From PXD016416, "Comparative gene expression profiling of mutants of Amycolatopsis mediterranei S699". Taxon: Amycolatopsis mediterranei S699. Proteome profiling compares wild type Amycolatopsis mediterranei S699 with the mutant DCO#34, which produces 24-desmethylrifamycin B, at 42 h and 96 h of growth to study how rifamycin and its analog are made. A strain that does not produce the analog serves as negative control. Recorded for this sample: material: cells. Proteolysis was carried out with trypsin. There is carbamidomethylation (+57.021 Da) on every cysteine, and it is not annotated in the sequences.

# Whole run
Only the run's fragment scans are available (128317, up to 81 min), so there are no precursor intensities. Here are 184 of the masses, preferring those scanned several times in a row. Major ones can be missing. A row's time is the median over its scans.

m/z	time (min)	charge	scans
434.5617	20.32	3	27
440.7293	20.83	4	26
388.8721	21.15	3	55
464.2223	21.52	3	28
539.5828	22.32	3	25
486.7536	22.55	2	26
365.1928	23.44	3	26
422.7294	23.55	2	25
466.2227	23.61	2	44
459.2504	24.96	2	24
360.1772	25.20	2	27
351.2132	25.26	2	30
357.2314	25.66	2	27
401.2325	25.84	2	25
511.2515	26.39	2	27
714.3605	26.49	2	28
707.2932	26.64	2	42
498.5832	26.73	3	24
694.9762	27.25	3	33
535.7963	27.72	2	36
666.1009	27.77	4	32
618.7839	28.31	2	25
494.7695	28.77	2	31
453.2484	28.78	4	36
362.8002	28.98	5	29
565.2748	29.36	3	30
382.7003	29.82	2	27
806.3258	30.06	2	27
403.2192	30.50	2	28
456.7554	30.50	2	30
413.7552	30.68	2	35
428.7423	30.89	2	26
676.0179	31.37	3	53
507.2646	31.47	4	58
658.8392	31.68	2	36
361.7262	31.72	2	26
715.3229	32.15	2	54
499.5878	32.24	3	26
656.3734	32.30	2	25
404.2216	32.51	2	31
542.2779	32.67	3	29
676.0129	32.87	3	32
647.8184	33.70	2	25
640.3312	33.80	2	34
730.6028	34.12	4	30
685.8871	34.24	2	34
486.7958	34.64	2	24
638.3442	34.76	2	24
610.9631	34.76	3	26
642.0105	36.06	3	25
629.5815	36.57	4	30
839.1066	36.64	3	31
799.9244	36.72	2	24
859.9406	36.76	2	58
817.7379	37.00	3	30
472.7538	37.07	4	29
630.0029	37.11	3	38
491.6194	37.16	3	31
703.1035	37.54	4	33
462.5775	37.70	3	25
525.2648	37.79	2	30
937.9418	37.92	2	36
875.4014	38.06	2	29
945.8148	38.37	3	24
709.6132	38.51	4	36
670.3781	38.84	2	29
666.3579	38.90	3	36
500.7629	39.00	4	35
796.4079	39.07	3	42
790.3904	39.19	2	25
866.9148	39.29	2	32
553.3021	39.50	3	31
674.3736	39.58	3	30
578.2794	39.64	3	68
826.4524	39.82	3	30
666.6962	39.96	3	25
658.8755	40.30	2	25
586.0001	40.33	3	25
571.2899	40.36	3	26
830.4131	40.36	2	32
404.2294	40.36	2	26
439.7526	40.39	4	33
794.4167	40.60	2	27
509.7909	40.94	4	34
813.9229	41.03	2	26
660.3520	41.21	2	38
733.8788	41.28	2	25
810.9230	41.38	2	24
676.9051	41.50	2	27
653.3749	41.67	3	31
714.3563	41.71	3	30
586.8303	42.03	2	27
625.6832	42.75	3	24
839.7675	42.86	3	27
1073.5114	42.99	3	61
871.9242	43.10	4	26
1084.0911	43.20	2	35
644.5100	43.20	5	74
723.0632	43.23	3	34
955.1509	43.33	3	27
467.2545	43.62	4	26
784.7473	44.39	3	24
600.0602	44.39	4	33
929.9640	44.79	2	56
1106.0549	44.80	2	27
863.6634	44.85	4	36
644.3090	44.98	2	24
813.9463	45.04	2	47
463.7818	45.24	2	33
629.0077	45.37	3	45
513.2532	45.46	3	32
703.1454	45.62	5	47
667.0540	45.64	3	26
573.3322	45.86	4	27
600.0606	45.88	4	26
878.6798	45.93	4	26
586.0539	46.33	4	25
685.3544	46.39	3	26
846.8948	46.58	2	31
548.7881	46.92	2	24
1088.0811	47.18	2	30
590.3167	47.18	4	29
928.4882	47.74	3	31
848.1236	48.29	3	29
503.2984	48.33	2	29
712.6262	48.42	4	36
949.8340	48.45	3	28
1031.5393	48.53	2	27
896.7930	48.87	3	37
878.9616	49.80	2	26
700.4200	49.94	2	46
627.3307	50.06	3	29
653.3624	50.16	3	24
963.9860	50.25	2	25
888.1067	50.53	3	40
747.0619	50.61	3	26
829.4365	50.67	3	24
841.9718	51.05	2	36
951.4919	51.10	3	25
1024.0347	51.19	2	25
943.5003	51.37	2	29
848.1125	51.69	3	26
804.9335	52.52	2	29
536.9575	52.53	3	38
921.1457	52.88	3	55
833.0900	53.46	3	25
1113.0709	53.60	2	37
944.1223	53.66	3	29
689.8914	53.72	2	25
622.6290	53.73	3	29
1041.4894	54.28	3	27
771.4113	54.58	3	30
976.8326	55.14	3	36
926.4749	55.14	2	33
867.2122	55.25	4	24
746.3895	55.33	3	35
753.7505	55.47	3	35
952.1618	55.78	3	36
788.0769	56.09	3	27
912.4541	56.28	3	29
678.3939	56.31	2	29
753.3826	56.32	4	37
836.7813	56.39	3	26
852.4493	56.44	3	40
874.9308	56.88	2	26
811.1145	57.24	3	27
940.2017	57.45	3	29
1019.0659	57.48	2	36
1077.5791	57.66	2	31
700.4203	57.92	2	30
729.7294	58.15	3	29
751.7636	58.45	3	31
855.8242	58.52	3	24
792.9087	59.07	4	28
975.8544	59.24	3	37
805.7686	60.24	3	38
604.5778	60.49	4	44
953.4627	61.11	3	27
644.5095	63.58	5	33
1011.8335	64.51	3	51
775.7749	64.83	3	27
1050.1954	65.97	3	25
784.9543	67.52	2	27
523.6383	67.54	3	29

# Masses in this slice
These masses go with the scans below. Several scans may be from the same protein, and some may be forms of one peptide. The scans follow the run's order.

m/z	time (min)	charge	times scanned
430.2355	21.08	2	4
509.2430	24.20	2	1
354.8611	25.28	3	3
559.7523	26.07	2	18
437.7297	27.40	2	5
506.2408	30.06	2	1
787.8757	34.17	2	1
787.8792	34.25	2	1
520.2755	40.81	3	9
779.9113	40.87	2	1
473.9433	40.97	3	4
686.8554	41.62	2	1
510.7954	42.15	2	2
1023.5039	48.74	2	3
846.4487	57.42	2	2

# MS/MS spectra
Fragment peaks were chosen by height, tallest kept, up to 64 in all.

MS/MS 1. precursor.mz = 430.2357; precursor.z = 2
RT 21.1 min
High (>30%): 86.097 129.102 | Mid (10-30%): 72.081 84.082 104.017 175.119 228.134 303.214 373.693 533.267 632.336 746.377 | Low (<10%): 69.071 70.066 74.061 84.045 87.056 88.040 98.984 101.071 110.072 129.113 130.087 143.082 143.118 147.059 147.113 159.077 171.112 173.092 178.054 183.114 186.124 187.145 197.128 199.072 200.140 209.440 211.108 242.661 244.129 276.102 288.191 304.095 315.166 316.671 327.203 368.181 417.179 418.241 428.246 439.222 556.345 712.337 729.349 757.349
Annotation:
| m/z | ion |
|---|---|
| 72.081 | immonium V |
| 84.082 | immonium K-NH3 |
| 86.097 | immonium L/I |
| 87.056 | immonium N |
| 88.040 | immonium D |
| 129.113 | immonium R |
| 175.119 | y1 |
| 200.140 | a2 |
| 211.108 | b2-NH3 |
| 228.134 | b2 |
| 244.129 | int. DK |
| 303.214 | y2 |
| 316.671 | y5²⁺ |
| 327.203 | b3 |
| 373.693 | y6²⁺ |
| 418.241 | y3 |
| 533.267 | y4 |
| 632.336 | y5 |
| 729.349 | y6-NH3 |
| 746.377 | y6 |
Top hit: INVDDKR 99%

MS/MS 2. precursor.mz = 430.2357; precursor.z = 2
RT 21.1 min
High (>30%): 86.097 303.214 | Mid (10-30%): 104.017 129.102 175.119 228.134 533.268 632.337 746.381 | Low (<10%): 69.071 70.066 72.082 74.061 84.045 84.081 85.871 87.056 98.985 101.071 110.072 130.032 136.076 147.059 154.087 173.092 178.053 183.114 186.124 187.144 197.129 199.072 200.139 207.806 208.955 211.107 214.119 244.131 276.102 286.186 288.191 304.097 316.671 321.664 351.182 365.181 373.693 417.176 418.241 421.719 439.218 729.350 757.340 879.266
Same precursor as scan 1 and at about the same time. Shared peaks include scan 1's y1, y2, y3, y4, y5, y5²⁺, y6 and y6²⁺.
Annotation:
| m/z | ion |
|---|---|
| 72.082 | immonium V |
| 84.081 | immonium K-NH3 |
| 86.097 | immonium L/I |
| 87.056 | immonium N |
| 175.119 | y1 |
| 186.124 | int. NV-CO |
| 200.139 | a2 |
| 211.107 | b2-NH3 |
| 214.119 | int. NV |
| 228.134 | b2 |
| 244.131 | int. DK |
| 286.186 | y2-NH3 |
| 303.214 | y2 |
| 316.671 | y5²⁺ |
| 365.181 | y6-NH3²⁺ |
| 373.693 | y6²⁺ |
| 418.241 | y3 |
| 421.719 | precursor-NH3²⁺ |
| 533.268 | y4 |
| 632.337 | y5 |
| 729.350 | y6-NH3 |
| 746.381 | y6 |
Top hit: INVDDKR 99%

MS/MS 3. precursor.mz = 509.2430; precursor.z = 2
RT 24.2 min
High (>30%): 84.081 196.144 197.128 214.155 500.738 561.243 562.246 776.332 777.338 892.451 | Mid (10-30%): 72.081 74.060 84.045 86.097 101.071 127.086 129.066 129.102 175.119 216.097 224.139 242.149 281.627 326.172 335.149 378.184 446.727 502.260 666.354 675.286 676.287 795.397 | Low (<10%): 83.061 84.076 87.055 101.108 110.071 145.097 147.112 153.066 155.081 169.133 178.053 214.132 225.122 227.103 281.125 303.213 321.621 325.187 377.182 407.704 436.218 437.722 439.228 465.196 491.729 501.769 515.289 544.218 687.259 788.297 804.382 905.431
Annotation:
| m/z | ion |
|---|---|
| 74.060 | immonium T |
| 84.045 | immonium E-H2O |
| 86.097 | immonium L/I |
| 87.055 | immonium N |
| 101.071 | a1 |
| 175.119 | y1 |
| 214.155 | a2 |
| 224.139 | b2-H2O |
| 225.122 | b2-NH3 |
| 242.149 | b2 |
| 281.125 | y4²⁺ |
| 325.187 | b3-H2O |
| 326.172 | b3-NH3 |
| 335.149 | y2 |
| 439.228 | b4-H2O |
| 544.218 | y4-NH3 |
| 561.243 | y4 |
| 675.286 | y5 |
| 776.332 | y6 |
Top hit: QITNPECR 99%

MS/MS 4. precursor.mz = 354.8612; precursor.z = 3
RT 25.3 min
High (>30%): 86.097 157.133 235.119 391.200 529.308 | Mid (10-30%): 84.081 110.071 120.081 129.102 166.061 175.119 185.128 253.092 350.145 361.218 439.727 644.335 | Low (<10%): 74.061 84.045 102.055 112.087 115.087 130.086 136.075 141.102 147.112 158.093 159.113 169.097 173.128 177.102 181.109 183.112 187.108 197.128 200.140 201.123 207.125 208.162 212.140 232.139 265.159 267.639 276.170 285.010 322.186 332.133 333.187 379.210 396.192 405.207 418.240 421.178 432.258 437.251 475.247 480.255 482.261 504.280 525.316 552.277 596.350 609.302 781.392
Annotation:
| m/z | ion |
|---|---|
| 86.097 | immonium L/I |
| 110.071 | immonium H |
| 112.087 | immonium R-NH3 |
| 141.102 | int. AP-CO |
| 157.133 | a2 |
| 158.093 | y1-NH3 |
| 159.113 | int. SV-CO |
| 169.097 | int. AP |
| 175.119 | y1 |
| 185.128 | b2 |
| 187.108 | int. SV |
| 207.125 | int. PH-CO |
| 235.119 | int. PH |
| 253.092 | int. HD |
| 265.159 | y5²⁺ |
| 267.639 | b5²⁺ |
| 350.145 | int. PHD |
| 361.218 | y3 |
| 391.200 | y7²⁺ |
| 432.258 | y4 |
| 439.727 | y8²⁺ |
| 475.247 | y9²⁺ |
| 529.308 | y5 |
| 644.335 | y6 |
| 781.392 | y7 |
Top hit: LAPHDPASVR 99%

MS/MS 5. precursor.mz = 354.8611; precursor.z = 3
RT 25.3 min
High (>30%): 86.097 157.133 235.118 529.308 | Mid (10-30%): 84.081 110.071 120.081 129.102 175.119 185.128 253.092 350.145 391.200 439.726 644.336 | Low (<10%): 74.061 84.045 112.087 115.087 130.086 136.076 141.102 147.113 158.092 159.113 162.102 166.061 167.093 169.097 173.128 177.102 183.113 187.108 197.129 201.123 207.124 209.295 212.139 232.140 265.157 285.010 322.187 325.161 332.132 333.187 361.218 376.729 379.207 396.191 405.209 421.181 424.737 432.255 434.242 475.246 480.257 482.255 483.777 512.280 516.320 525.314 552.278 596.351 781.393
Same precursor as scan 4 and at about the same time. Recurring here: that scan's y4, y5, y5²⁺, y6, y7, y7²⁺, y8²⁺ and y9²⁺.
Annotation:
| m/z | ion |
|---|---|
| 86.097 | immonium L/I |
| 110.071 | immonium H |
| 112.087 | immonium R-NH3 |
| 141.102 | int. AP-CO |
| 157.133 | a2 |
| 158.092 | y1-NH3 |
| 159.113 | int. SV-CO |
| 169.097 | int. AP |
| 175.119 | y1 |
| 185.128 | b2 |
| 187.108 | int. SV |
| 207.124 | int. PH-CO |
| 235.118 | int. PH |
| 253.092 | int. HD |
| 265.157 | y5²⁺ |
| 350.145 | int. PHD |
| 361.218 | y3 |
| 391.200 | y7²⁺ |
| 421.181 | int. APHD |
| 432.255 | y4 |
| 439.726 | y8²⁺ |
| 475.246 | y9²⁺ |
| 512.280 | y5-NH3 |
| 529.308 | y5 |
| 644.336 | y6 |
| 781.393 | y7 |
Top hit: LAPHDPASVR 99%

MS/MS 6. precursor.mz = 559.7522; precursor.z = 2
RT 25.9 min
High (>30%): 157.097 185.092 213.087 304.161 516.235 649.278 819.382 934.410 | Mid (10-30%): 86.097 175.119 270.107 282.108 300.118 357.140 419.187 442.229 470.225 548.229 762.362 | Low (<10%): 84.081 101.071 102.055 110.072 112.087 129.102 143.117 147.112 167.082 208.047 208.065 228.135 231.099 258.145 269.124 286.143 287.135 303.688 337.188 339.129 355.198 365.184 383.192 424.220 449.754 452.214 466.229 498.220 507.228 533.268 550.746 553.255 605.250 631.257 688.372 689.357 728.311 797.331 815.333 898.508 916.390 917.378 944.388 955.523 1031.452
Annotation:
| m/z | ion |
|---|---|
| 86.097 | immonium L/I |
| 102.055 | immonium E |
| 112.087 | immonium R-NH3 |
| 157.097 | a2 |
| 167.082 | b2-H2O |
| 175.119 | y1 |
| 185.092 | b2 |
| 213.087 | int. PD |
| 231.099 | int. TE |
| 270.107 | int. PDG |
| 282.108 | b3-H2O |
| 287.135 | y2-NH3 |
| 300.118 | b3 |
| 304.161 | y2 |
| 339.129 | b4-H2O |
| 357.140 | b4 |
| 383.192 | int. PDGL |
| 419.187 | y3 |
| 442.229 | a5 |
| 452.214 | b5-H2O |
| 470.225 | b5 |
| 507.228 | y9-H2O²⁺ |
| 516.235 | y9²⁺ |
| 548.229 | y4 |
| 550.746 | precursor-H2O²⁺ |
| 553.255 | b6-H2O |
| 649.278 | y5 |
| 762.362 | y6 |
| 797.331 | b8-H2O |
| 815.333 | b8 |
| 819.382 | y7 |
| 916.390 | y8-H2O |
| 917.378 | y8-NH3 |
| 934.410 | y8 |
| 944.388 | b9 |
Top hit: SPDGLTEDER 99%

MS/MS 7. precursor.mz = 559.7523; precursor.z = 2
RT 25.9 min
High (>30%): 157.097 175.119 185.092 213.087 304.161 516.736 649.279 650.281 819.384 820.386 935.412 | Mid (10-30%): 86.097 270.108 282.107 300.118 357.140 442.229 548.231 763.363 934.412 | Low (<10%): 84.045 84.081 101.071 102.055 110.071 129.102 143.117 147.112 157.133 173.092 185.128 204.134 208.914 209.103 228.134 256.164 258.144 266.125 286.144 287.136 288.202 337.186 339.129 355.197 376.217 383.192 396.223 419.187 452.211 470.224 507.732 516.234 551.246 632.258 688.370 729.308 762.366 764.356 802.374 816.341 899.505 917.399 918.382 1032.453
Same precursor as scan 6 and at about the same time. Recurring here: that scan's y2, y3, y4, y5, y6, y7, y8 and y9²⁺.
Annotation:
| m/z | ion |
|---|---|
| 84.045 | immonium E-H2O |
| 86.097 | immonium L/I |
| 102.055 | immonium E |
| 157.097 | a2 |
| 175.119 | y1 |
| 185.092 | b2 |
| 213.087 | int. PD |
| 270.108 | int. PDG |
| 282.107 | b3-H2O |
| 287.136 | y2-NH3 |
| 300.118 | b3 |
| 304.161 | y2 |
| 339.129 | b4-H2O |
| 357.140 | b4 |
| 383.192 | int. PDGL |
| 419.187 | y3 |
| 442.229 | a5 |
| 452.211 | b5-H2O |
| 470.224 | b5 |
| 516.234 | y9²⁺ |
| 548.231 | y4 |
| 632.258 | y5-NH3 |
| 649.279 | y5 |
| 762.366 | y6 |
| 819.384 | y7 |
| 934.412 | y8 |
Top hit: SPDGLTEDER 99%

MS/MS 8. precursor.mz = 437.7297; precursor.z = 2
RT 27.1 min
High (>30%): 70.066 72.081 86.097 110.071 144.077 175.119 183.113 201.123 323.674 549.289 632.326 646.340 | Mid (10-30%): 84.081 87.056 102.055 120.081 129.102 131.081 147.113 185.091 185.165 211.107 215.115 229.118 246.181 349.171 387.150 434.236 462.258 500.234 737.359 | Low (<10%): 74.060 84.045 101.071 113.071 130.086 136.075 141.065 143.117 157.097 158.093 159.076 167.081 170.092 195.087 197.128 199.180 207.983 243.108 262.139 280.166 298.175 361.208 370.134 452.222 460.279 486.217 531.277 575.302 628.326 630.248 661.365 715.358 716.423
Annotation:
| m/z | ion |
|---|---|
| 70.066 | immonium P |
| 72.081 | immonium V |
| 84.045 | immonium E-H2O |
| 84.081 | immonium K-NH3 |
| 86.097 | immonium L/I |
| 102.055 | a1 |
| 129.102 | y1-H2O |
| 130.086 | y1-NH3 |
| 147.113 | y1 |
| 157.097 | int. PS-CO |
| 167.081 | int. PS-H2O |
| 185.091 | int. PS |
| 197.128 | int. VP |
| 201.123 | a2 |
| 211.107 | b2-H2O |
| 229.118 | b2 |
| 262.139 | y2 |
| 298.175 | a3 |
| 323.674 | y6²⁺ |
| 349.171 | y3 |
| 462.258 | y4 |
| 500.234 | int. PSISD |
| 531.277 | y5-H2O |
| 549.289 | y5 |
| 628.326 | y6-H2O |
| 646.340 | y6 |
Top hit: EVPSISDK 99%

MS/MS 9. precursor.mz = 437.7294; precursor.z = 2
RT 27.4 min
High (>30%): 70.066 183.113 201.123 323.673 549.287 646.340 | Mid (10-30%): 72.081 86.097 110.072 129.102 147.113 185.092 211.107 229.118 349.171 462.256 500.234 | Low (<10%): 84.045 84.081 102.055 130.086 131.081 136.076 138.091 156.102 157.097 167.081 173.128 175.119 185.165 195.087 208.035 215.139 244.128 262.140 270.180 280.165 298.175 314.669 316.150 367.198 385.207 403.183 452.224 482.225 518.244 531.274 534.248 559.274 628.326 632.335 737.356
The same precursor as scan 8 and at about the same time. Recurring here: that scan's b2, y1, y2, y3, y4, y5, y6 and y6²⁺.
Annotation:
| m/z | ion |
|---|---|
| 70.066 | immonium P |
| 72.081 | immonium V |
| 84.045 | immonium E-H2O |
| 84.081 | immonium K-NH3 |
| 86.097 | immonium L/I |
| 102.055 | a1 |
| 129.102 | y1-H2O |
| 130.086 | y1-NH3 |
| 147.113 | y1 |
| 157.097 | int. PS-CO |
| 167.081 | int. PS-H2O |
| 185.092 | int. PS |
| 201.123 | a2 |
| 211.107 | b2-H2O |
| 229.118 | b2 |
| 244.128 | y2-H2O |
| 262.140 | y2 |
| 298.175 | a3 |
| 314.669 | y6-H2O²⁺ |
| 316.150 | int. ISD |
| 323.673 | y6²⁺ |
| 349.171 | y3 |
| 385.207 | int. PSIS |
| 403.183 | int. SISD |
| 462.256 | y4 |
| 500.234 | int. PSISD |
| 531.274 | y5-H2O |
| 549.287 | y5 |
| 628.326 | y6-H2O |
| 646.340 | y6 |
Top hit: EVPSISDK 99%

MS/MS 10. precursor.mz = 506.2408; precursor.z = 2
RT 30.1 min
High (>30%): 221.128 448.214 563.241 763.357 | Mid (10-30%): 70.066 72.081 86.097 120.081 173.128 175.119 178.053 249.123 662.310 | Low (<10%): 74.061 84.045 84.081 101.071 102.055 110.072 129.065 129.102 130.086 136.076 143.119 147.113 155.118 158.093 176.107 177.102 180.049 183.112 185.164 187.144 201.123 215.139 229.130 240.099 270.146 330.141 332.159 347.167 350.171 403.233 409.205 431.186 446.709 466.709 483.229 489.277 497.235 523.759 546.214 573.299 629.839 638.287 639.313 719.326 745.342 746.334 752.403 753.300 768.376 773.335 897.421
Annotation:
| m/z | ion |
|---|---|
| 72.081 | immonium V |
| 74.061 | a1 |
| 120.081 | immonium F |
| 158.093 | y1-NH3 |
| 173.128 | int. TV-CO |
| 175.119 | y1 |
| 183.112 | int. TV-H2O |
| 201.123 | int. TV |
| 221.128 | a2 |
| 249.123 | b2 |
| 330.141 | y3-NH3 |
| 332.159 | b3-H2O |
| 347.167 | y3 |
| 350.171 | b3 |
| 431.186 | y4-NH3 |
| 446.709 | y8-H2O²⁺ |
| 448.214 | y4 |
| 497.235 | precursor-H2O²⁺ |
| 546.214 | y5-NH3 |
| 563.241 | y5 |
| 662.310 | y6 |
| 745.342 | y7-H2O |
| 746.334 | y7-NH3 |
| 763.357 | y7 |
Top hit: TFTVDTGDR 99%

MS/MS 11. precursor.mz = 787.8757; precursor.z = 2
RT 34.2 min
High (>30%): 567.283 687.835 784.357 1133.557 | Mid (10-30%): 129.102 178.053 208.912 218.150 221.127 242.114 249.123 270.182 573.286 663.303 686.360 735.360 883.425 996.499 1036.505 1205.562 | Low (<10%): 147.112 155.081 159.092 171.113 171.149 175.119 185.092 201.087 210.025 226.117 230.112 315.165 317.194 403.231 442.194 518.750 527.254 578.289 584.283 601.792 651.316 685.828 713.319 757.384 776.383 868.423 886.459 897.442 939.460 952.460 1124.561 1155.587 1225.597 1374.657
Annotation:
| m/z | ion |
|---|---|
| 155.081 | int. PG |
| 175.119 | y1 |
| 185.092 | int. SP |
| 201.087 | b2 |
| 242.114 | int. PGS |
| 317.194 | y3 |
| 442.194 | b5 |
| 518.750 | y10²⁺ |
| 567.283 | y11²⁺ |
| 601.792 | y12-H2O²⁺ |
| 663.303 | y7 |
| 687.835 | y14²⁺ |
| 776.383 | y8 |
| 939.460 | y9 |
| 1036.505 | y10 |
| 1133.557 | y11 |
| 1374.657 | y14 |
Top hit: AEPGSPPYLSGSDAAR 99%

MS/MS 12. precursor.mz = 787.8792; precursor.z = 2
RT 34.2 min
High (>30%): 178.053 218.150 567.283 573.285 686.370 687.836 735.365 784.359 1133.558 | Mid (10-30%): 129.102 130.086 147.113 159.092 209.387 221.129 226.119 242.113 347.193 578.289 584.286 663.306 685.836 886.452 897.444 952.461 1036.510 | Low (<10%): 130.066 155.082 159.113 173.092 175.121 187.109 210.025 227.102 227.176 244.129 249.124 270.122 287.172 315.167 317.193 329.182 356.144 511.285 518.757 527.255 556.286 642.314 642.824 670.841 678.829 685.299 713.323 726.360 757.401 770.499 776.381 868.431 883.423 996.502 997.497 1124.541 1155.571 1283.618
Same precursor as scan 11 and at about the same time. Recurring here: scan 11's y1, y3, y7, y10, y10²⁺, y11, y11²⁺ and y14²⁺.
Annotation:
| m/z | ion |
|---|---|
| 173.092 | a2 |
| 175.121 | y1 |
| 242.113 | int. PGS |
| 317.193 | y3 |
| 518.757 | y10²⁺ |
| 567.283 | y11²⁺ |
| 663.306 | y7 |
| 678.829 | y14-H2O²⁺ |
| 687.836 | y14²⁺ |
| 1036.510 | y10 |
| 1133.558 | y11 |
Top hit: AEPGSPPYLSGSDAAR 90%

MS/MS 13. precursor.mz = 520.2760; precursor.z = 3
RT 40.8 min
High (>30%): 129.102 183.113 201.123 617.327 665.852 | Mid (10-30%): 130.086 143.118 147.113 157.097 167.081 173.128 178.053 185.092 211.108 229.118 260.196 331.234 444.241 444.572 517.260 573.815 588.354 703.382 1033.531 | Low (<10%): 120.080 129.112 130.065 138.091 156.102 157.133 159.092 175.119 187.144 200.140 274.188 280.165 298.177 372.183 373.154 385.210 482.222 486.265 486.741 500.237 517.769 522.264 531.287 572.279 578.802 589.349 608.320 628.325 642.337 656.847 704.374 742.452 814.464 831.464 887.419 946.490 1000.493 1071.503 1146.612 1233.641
Against scan 8, the neutral mass is about 684.36 Da heavier. Shared peaks include that scan's b2 and y1. Moved by the same mass, divided by the ion's charge: that scan's y2 to 946.490 (y8 here), y3 to 1033.531 (y9 here), y4 to 1146.612 (y10 here), y5 to 1233.641 (y11 here), y6²⁺ to 665.852 (y12²⁺ here).
Annotation:
| m/z | ion |
|---|---|
| 129.102 | y1-H2O |
| 130.086 | y1-NH3 |
| 147.113 | y1 |
| 157.097 | int. PS-CO |
| 159.092 | immonium W |
| 167.081 | int. PS-H2O |
| 185.092 | int. PS |
| 201.123 | a2 |
| 211.108 | b2-H2O |
| 229.118 | b2 |
| 260.196 | y2 |
| 298.177 | a3 |
| 331.234 | y3 |
| 385.210 | int. PSIS |
| 444.241 | y12³⁺ |
| 444.572 | y12³⁺ 13C |
| 500.237 | int. PSISD |
| 573.815 | y10²⁺ |
| 588.354 | y5 |
| 608.320 | y11-H2O²⁺ |
| 617.327 | y11²⁺ |
| 628.325 | int. PSISDK |
| 656.847 | y12-H2O²⁺ |
| 665.852 | y12²⁺ |
| 703.382 | y6 |
| 831.464 | y7 |
| 946.490 | y8 |
| 1033.531 | y9 |
| 1146.612 | y10 |
| 1233.641 | y11 |
Top hit: EVPSISDKDAWALK 99%

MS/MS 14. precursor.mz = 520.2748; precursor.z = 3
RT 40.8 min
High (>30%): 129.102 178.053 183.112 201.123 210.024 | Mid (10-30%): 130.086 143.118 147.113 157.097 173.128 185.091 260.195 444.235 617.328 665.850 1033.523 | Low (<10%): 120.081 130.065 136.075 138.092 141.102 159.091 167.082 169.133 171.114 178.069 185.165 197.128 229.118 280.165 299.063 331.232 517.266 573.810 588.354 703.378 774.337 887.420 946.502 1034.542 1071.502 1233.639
The same precursor as scan 13 and at about the same time. The peaks in common include that scan's y6, y8, y9, y10²⁺, y11, y11²⁺, y12²⁺ and y12³⁺.
Annotation:
| m/z | ion |
|---|---|
| 129.102 | y1-H2O |
| 130.086 | y1-NH3 |
| 147.113 | y1 |
| 159.091 | immonium W |
| 201.123 | a2 |
| 229.118 | b2 |
| 260.195 | y2 |
| 331.232 | y3 |
| 444.235 | y12³⁺ |
| 517.266 | y9²⁺ |
| 573.810 | y10²⁺ |
| 588.354 | y5 |
| 617.328 | y11²⁺ |
| 665.850 | y12²⁺ |
| 703.378 | y6 |
| 946.502 | y8 |
| 1033.523 | y9 |
| 1233.639 | y11 |
Top hit: EVPSISDKDAWALK 99%

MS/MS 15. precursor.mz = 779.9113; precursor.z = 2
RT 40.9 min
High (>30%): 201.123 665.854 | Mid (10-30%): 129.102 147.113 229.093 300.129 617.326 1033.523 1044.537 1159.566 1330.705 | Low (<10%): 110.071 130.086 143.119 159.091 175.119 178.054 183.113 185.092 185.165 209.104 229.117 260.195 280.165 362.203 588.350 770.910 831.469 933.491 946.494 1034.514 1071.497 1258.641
The same neutral mass as scan 13, at another charge and at about the same time. Shared peaks include that scan's y1, y2, y5, y7, y8, y9, y11²⁺ and y12²⁺.
Annotation:
| m/z | ion |
|---|---|
| 129.102 | y1-H2O |
| 130.086 | y1-NH3 |
| 147.113 | y1 |
| 159.091 | immonium W |
| 185.092 | int. PS |
| 201.123 | a2 |
| 229.117 | b2 |
| 260.195 | y2 |
| 588.350 | y5 |
| 617.326 | y11²⁺ |
| 665.854 | y12²⁺ |
| 770.910 | precursor-H2O²⁺ |
| 831.469 | y7 |
| 946.494 | y8 |
| 1033.523 | y9 |
| 1330.705 | y12 |
Top hit: EVPSISDKDAWALK 99%

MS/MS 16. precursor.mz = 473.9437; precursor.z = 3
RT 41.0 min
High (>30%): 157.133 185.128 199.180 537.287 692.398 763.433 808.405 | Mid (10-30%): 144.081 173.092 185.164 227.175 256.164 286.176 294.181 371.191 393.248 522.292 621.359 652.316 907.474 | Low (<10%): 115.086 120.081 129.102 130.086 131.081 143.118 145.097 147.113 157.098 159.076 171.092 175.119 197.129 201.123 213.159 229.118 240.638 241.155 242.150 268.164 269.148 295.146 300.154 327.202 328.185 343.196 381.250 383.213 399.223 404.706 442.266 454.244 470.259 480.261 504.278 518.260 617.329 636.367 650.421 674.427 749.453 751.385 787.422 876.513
Annotation: none made
Top hit: no confident match
Seems to contain ions of: ALAAVEVFK/2 at m/z 474.28, with y1 147.113, b2 185.128, b3 256.164, y2 294.181, b4 327.202, y3 393.248, y4 522.292, y5 621.359, y6 692.398, y7 763.433, y8 876.513

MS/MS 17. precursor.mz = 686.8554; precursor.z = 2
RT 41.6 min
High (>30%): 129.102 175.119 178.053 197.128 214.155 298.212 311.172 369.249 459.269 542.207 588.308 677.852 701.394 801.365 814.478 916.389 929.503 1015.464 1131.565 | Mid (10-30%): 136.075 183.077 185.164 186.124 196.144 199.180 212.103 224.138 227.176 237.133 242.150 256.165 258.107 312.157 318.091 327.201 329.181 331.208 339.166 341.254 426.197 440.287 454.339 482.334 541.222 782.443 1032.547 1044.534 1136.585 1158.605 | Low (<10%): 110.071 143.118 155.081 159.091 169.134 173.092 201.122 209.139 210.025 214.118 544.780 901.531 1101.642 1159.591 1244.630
Annotation:
| m/z | ion |
|---|---|
| 175.119 | y1 |
| 199.180 | int. IL-CO |
| 201.122 | int. LS |
| 214.155 | a2 |
| 224.138 | b2-H2O |
| 227.176 | int. IL |
| 242.150 | b2 |
| 258.107 | int. EQ |
| 311.172 | b3-H2O |
| 312.157 | b3-NH3 |
| 318.091 | int. SDD |
| 329.181 | b3 |
| 331.208 | y3 |
| 426.197 | b4-H2O |
| 459.269 | y4 |
| 541.222 | b5-H2O |
| 542.207 | b5-NH3 |
| 588.308 | y5 |
| 677.852 | precursor-H2O²⁺ |
| 701.394 | y6 |
| 814.478 | y7 |
| 929.503 | y8 |
| 1044.534 | y9 |
| 1131.565 | y10 |
Top hit: QLSDDILEQGVR 99%

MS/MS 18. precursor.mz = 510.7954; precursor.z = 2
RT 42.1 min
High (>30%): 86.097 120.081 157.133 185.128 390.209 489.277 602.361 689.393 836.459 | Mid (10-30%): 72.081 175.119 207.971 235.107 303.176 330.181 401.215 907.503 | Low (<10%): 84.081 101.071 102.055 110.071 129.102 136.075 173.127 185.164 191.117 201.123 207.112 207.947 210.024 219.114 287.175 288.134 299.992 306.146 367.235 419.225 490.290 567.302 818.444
Annotation:
| m/z | ion |
|---|---|
| 72.081 | immonium V |
| 86.097 | immonium L/I |
| 120.081 | immonium F |
| 157.133 | a2 |
| 173.127 | int. SI-CO |
| 175.119 | y1 |
| 185.128 | b2 |
| 191.117 | int. AF-CO |
| 201.123 | int. SI |
| 207.112 | int. FS-CO |
| 219.114 | int. AF |
| 235.107 | int. FS |
| 288.134 | int. AFS-H2O |
| 303.176 | y3 |
| 306.146 | int. AFS |
| 390.209 | y4 |
| 401.215 | b4-H2O |
| 419.225 | b4 |
| 489.277 | y5 |
| 602.361 | y6 |
| 689.393 | y7 |
| 818.444 | y8-H2O |
| 836.459 | y8 |
| 907.503 | y9 |
Top hit: LAFSIVSGAR 99%

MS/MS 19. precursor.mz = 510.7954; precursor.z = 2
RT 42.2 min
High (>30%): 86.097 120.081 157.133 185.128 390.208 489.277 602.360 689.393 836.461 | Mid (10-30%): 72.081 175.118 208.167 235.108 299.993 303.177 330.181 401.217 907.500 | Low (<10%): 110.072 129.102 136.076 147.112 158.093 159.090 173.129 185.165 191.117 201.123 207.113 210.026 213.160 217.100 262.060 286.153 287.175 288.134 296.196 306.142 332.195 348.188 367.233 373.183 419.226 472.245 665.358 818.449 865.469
Same precursor as scan 18 and at about the same time. Recurring here: scan 18's y1, y3, y4, y5, y6, y7, y8 and y9.
Annotation:
| m/z | ion |
|---|---|
| 72.081 | immonium V |
| 86.097 | immonium L/I |
| 120.081 | immonium F |
| 157.133 | a2 |
| 158.093 | y1-NH3 |
| 173.129 | int. SI-CO |
| 175.118 | y1 |
| 185.128 | b2 |
| 185.165 | int. IV-CO |
| 201.123 | int. SI |
| 207.113 | int. FS-CO |
| 213.160 | int. IV |
| 235.108 | int. FS |
| 286.153 | y3-NH3 |
| 288.134 | int. AFS-H2O |
| 303.177 | y3 |
| 306.142 | int. AFS |
| 330.181 | int. FSI-H2O |
| 332.195 | b3 |
| 348.188 | int. FSI |
| 373.183 | y4-NH3 |
| 390.208 | y4 |
| 401.217 | b4-H2O |
| 419.226 | b4 |
| 472.245 | y5-NH3 |
| 489.277 | y5 |
| 602.360 | y6 |
| 689.393 | y7 |
| 818.449 | y8-H2O |
| 836.461 | y8 |
| 907.500 | y9 |
Top hit: LAFSIVSGAR 99%

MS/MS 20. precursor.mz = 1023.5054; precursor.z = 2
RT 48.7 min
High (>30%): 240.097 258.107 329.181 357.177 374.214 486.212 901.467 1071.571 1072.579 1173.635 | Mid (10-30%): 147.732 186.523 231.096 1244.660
Annotation:
| m/z | ion |
|---|---|
| 231.096 | int. ET |
| 240.097 | b2-H2O |
| 258.107 | b2 |
| 329.181 | a3 |
| 357.177 | b3 |
| 374.214 | y4 |
| 486.212 | b4 |
| 901.467 | y9 |
| 1071.571 | y11 |
Top hit: (+42.01)-TNVETTDATGLGEIEVGAAR 90%

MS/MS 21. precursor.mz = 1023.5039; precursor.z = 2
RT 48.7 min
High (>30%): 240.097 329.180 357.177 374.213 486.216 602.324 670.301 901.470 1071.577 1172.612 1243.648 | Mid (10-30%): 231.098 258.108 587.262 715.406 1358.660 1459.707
The same precursor as scan 20 and at about the same time. Shared peaks include that scan's b2, b3, b4, y4, y9 and y11.
Annotation:
| m/z | ion |
|---|---|
| 231.098 | int. ET |
| 240.097 | b2-H2O |
| 258.108 | b2 |
| 329.180 | a3 |
| 357.177 | b3 |
| 374.213 | y4 |
| 486.216 | b4 |
| 587.262 | b5 |
| 602.324 | y6 |
| 670.301 | b6-H2O |
| 715.406 | y7 |
| 901.470 | y9 |
| 1071.577 | y11 |
| 1172.612 | y12 |
| 1243.648 | y13 |
| 1358.660 | y14 |
| 1459.707 | y15 |
Top hit: (+42.01)-TNVETTDATGLGEIEVGAAR 99%

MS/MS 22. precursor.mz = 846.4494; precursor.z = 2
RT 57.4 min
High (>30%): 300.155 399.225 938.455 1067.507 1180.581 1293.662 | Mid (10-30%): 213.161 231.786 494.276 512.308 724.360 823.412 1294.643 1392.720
Annotation:
| m/z | ion |
|---|---|
| 213.161 | int. IV |
| 300.155 | b3 |
| 399.225 | b4 |
| 494.276 | y4 |
| 512.308 | b5 |
| 724.360 | y6 |
| 938.455 | y8 |
| 1067.507 | y9 |
| 1180.581 | y10 |
| 1293.662 | y11 |
| 1392.720 | y12 |
Top hit: DAIVLLEDVTEGVYR 99%

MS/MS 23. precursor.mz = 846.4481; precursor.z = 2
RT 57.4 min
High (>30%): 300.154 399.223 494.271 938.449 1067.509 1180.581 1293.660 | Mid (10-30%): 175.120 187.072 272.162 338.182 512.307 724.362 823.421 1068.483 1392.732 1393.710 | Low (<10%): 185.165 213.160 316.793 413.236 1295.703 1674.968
The same precursor as scan 22 and at about the same time. Recurring here: that scan's b5, y4, y6, y8, y9, y10, y11 and y12.
Annotation:
| m/z | ion |
|---|---|
| 175.120 | y1 |
| 185.165 | int. IV-CO |
| 187.072 | b2 |
| 213.160 | int. IV |
| 272.162 | a3 |
| 300.154 | b3 |
| 338.182 | y2 |
| 399.223 | b4 |
| 494.271 | y4 |
| 512.307 | b5 |
| 724.362 | y6 |
| 823.421 | y7 |
| 938.449 | y8 |
| 1067.509 | y9 |
| 1180.581 | y10 |
| 1293.660 | y11 |
| 1392.732 | y12 |
Top hit: DAIVLLEDVTEGVYR 99%

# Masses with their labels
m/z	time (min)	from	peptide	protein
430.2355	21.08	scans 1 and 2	INVDDKR	Ribonucleoside-diphosphate reductase subunit beta (A0A9R0U860)
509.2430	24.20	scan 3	QITNPECR	Ribonucleoside-diphosphate reductase subunit beta (A0A9R0U860)
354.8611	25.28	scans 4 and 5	LAPHDPASVR	TetR family transcriptional regulator (A0A9R0P2J1)
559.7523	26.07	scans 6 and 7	SPDGLTEDER	Ribonucleoside-diphosphate reductase subunit beta (A0A9R0U860)
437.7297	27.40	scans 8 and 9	EVPSISDK	Ribonucleoside-diphosphate reductase subunit beta (A0A9R0U860)
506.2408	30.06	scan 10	TFTVDTGDR	Methyltransferase (A0A9R0NRM6)
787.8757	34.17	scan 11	AEPGSPPYLSGSDAAR	Muramoyltetrapeptide carboxypeptidase (A0A9R0UA10)
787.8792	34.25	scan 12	AEPGSPPYLSGSDAAR	Muramoyltetrapeptide carboxypeptidase (A0A9R0UA10)
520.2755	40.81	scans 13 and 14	EVPSISDKDAWALK	Ribonucleoside-diphosphate reductase subunit beta (A0A9R0U860)
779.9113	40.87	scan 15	EVPSISDKDAWALK	Ribonucleoside-diphosphate reductase subunit beta (A0A9R0U860)
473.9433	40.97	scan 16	not assigned	-
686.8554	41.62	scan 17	QLSDDILEQGVR	TetR family transcriptional regulator (A0A9R0P2J1)
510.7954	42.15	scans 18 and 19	LAFSIVSGAR	Methyltransferase (A0A9R0NRM6)
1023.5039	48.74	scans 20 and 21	(+42.01)-TNVETTDATGLGEIEVGAAR	Ribonucleoside-diphosphate reductase subunit beta (A0A9R0U860)
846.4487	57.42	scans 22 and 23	DAIVLLEDVTEGVYR	Muramoyltetrapeptide carboxypeptidase (A0A9R0UA10)

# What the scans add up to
- Scans 1, 2, 3, 6, 7, 8, 9, 13, 14, 15, 20 and 21: 6 peptides of Ribonucleoside-diphosphate reductase subunit beta (RAM_14630, A0A9R0U860). These scans cover residues 2-28, 75-84, 112-119 and 156-169 of its 357 residues.
- Scans 4, 5 and 17: 2 peptides of TetR family transcriptional regulator (RAM_32910, A0A9R0P2J1). These scans cover residues 139-148 and 172-183 of its 194 residues.
- Scans 10, 18 and 19: 2 peptides of Methyltransferase (RAM_04240, A0A9R0NRM6). These scans cover residues 136-145 and 185-193 of its 205 residues.
- Scans 11, 12, 22 and 23: 2 peptides of Muramoyltetrapeptide carboxypeptidase (RAM_23730, A0A9R0UA10). These scans cover residues 48-63 and 198-212 of its 299 residues.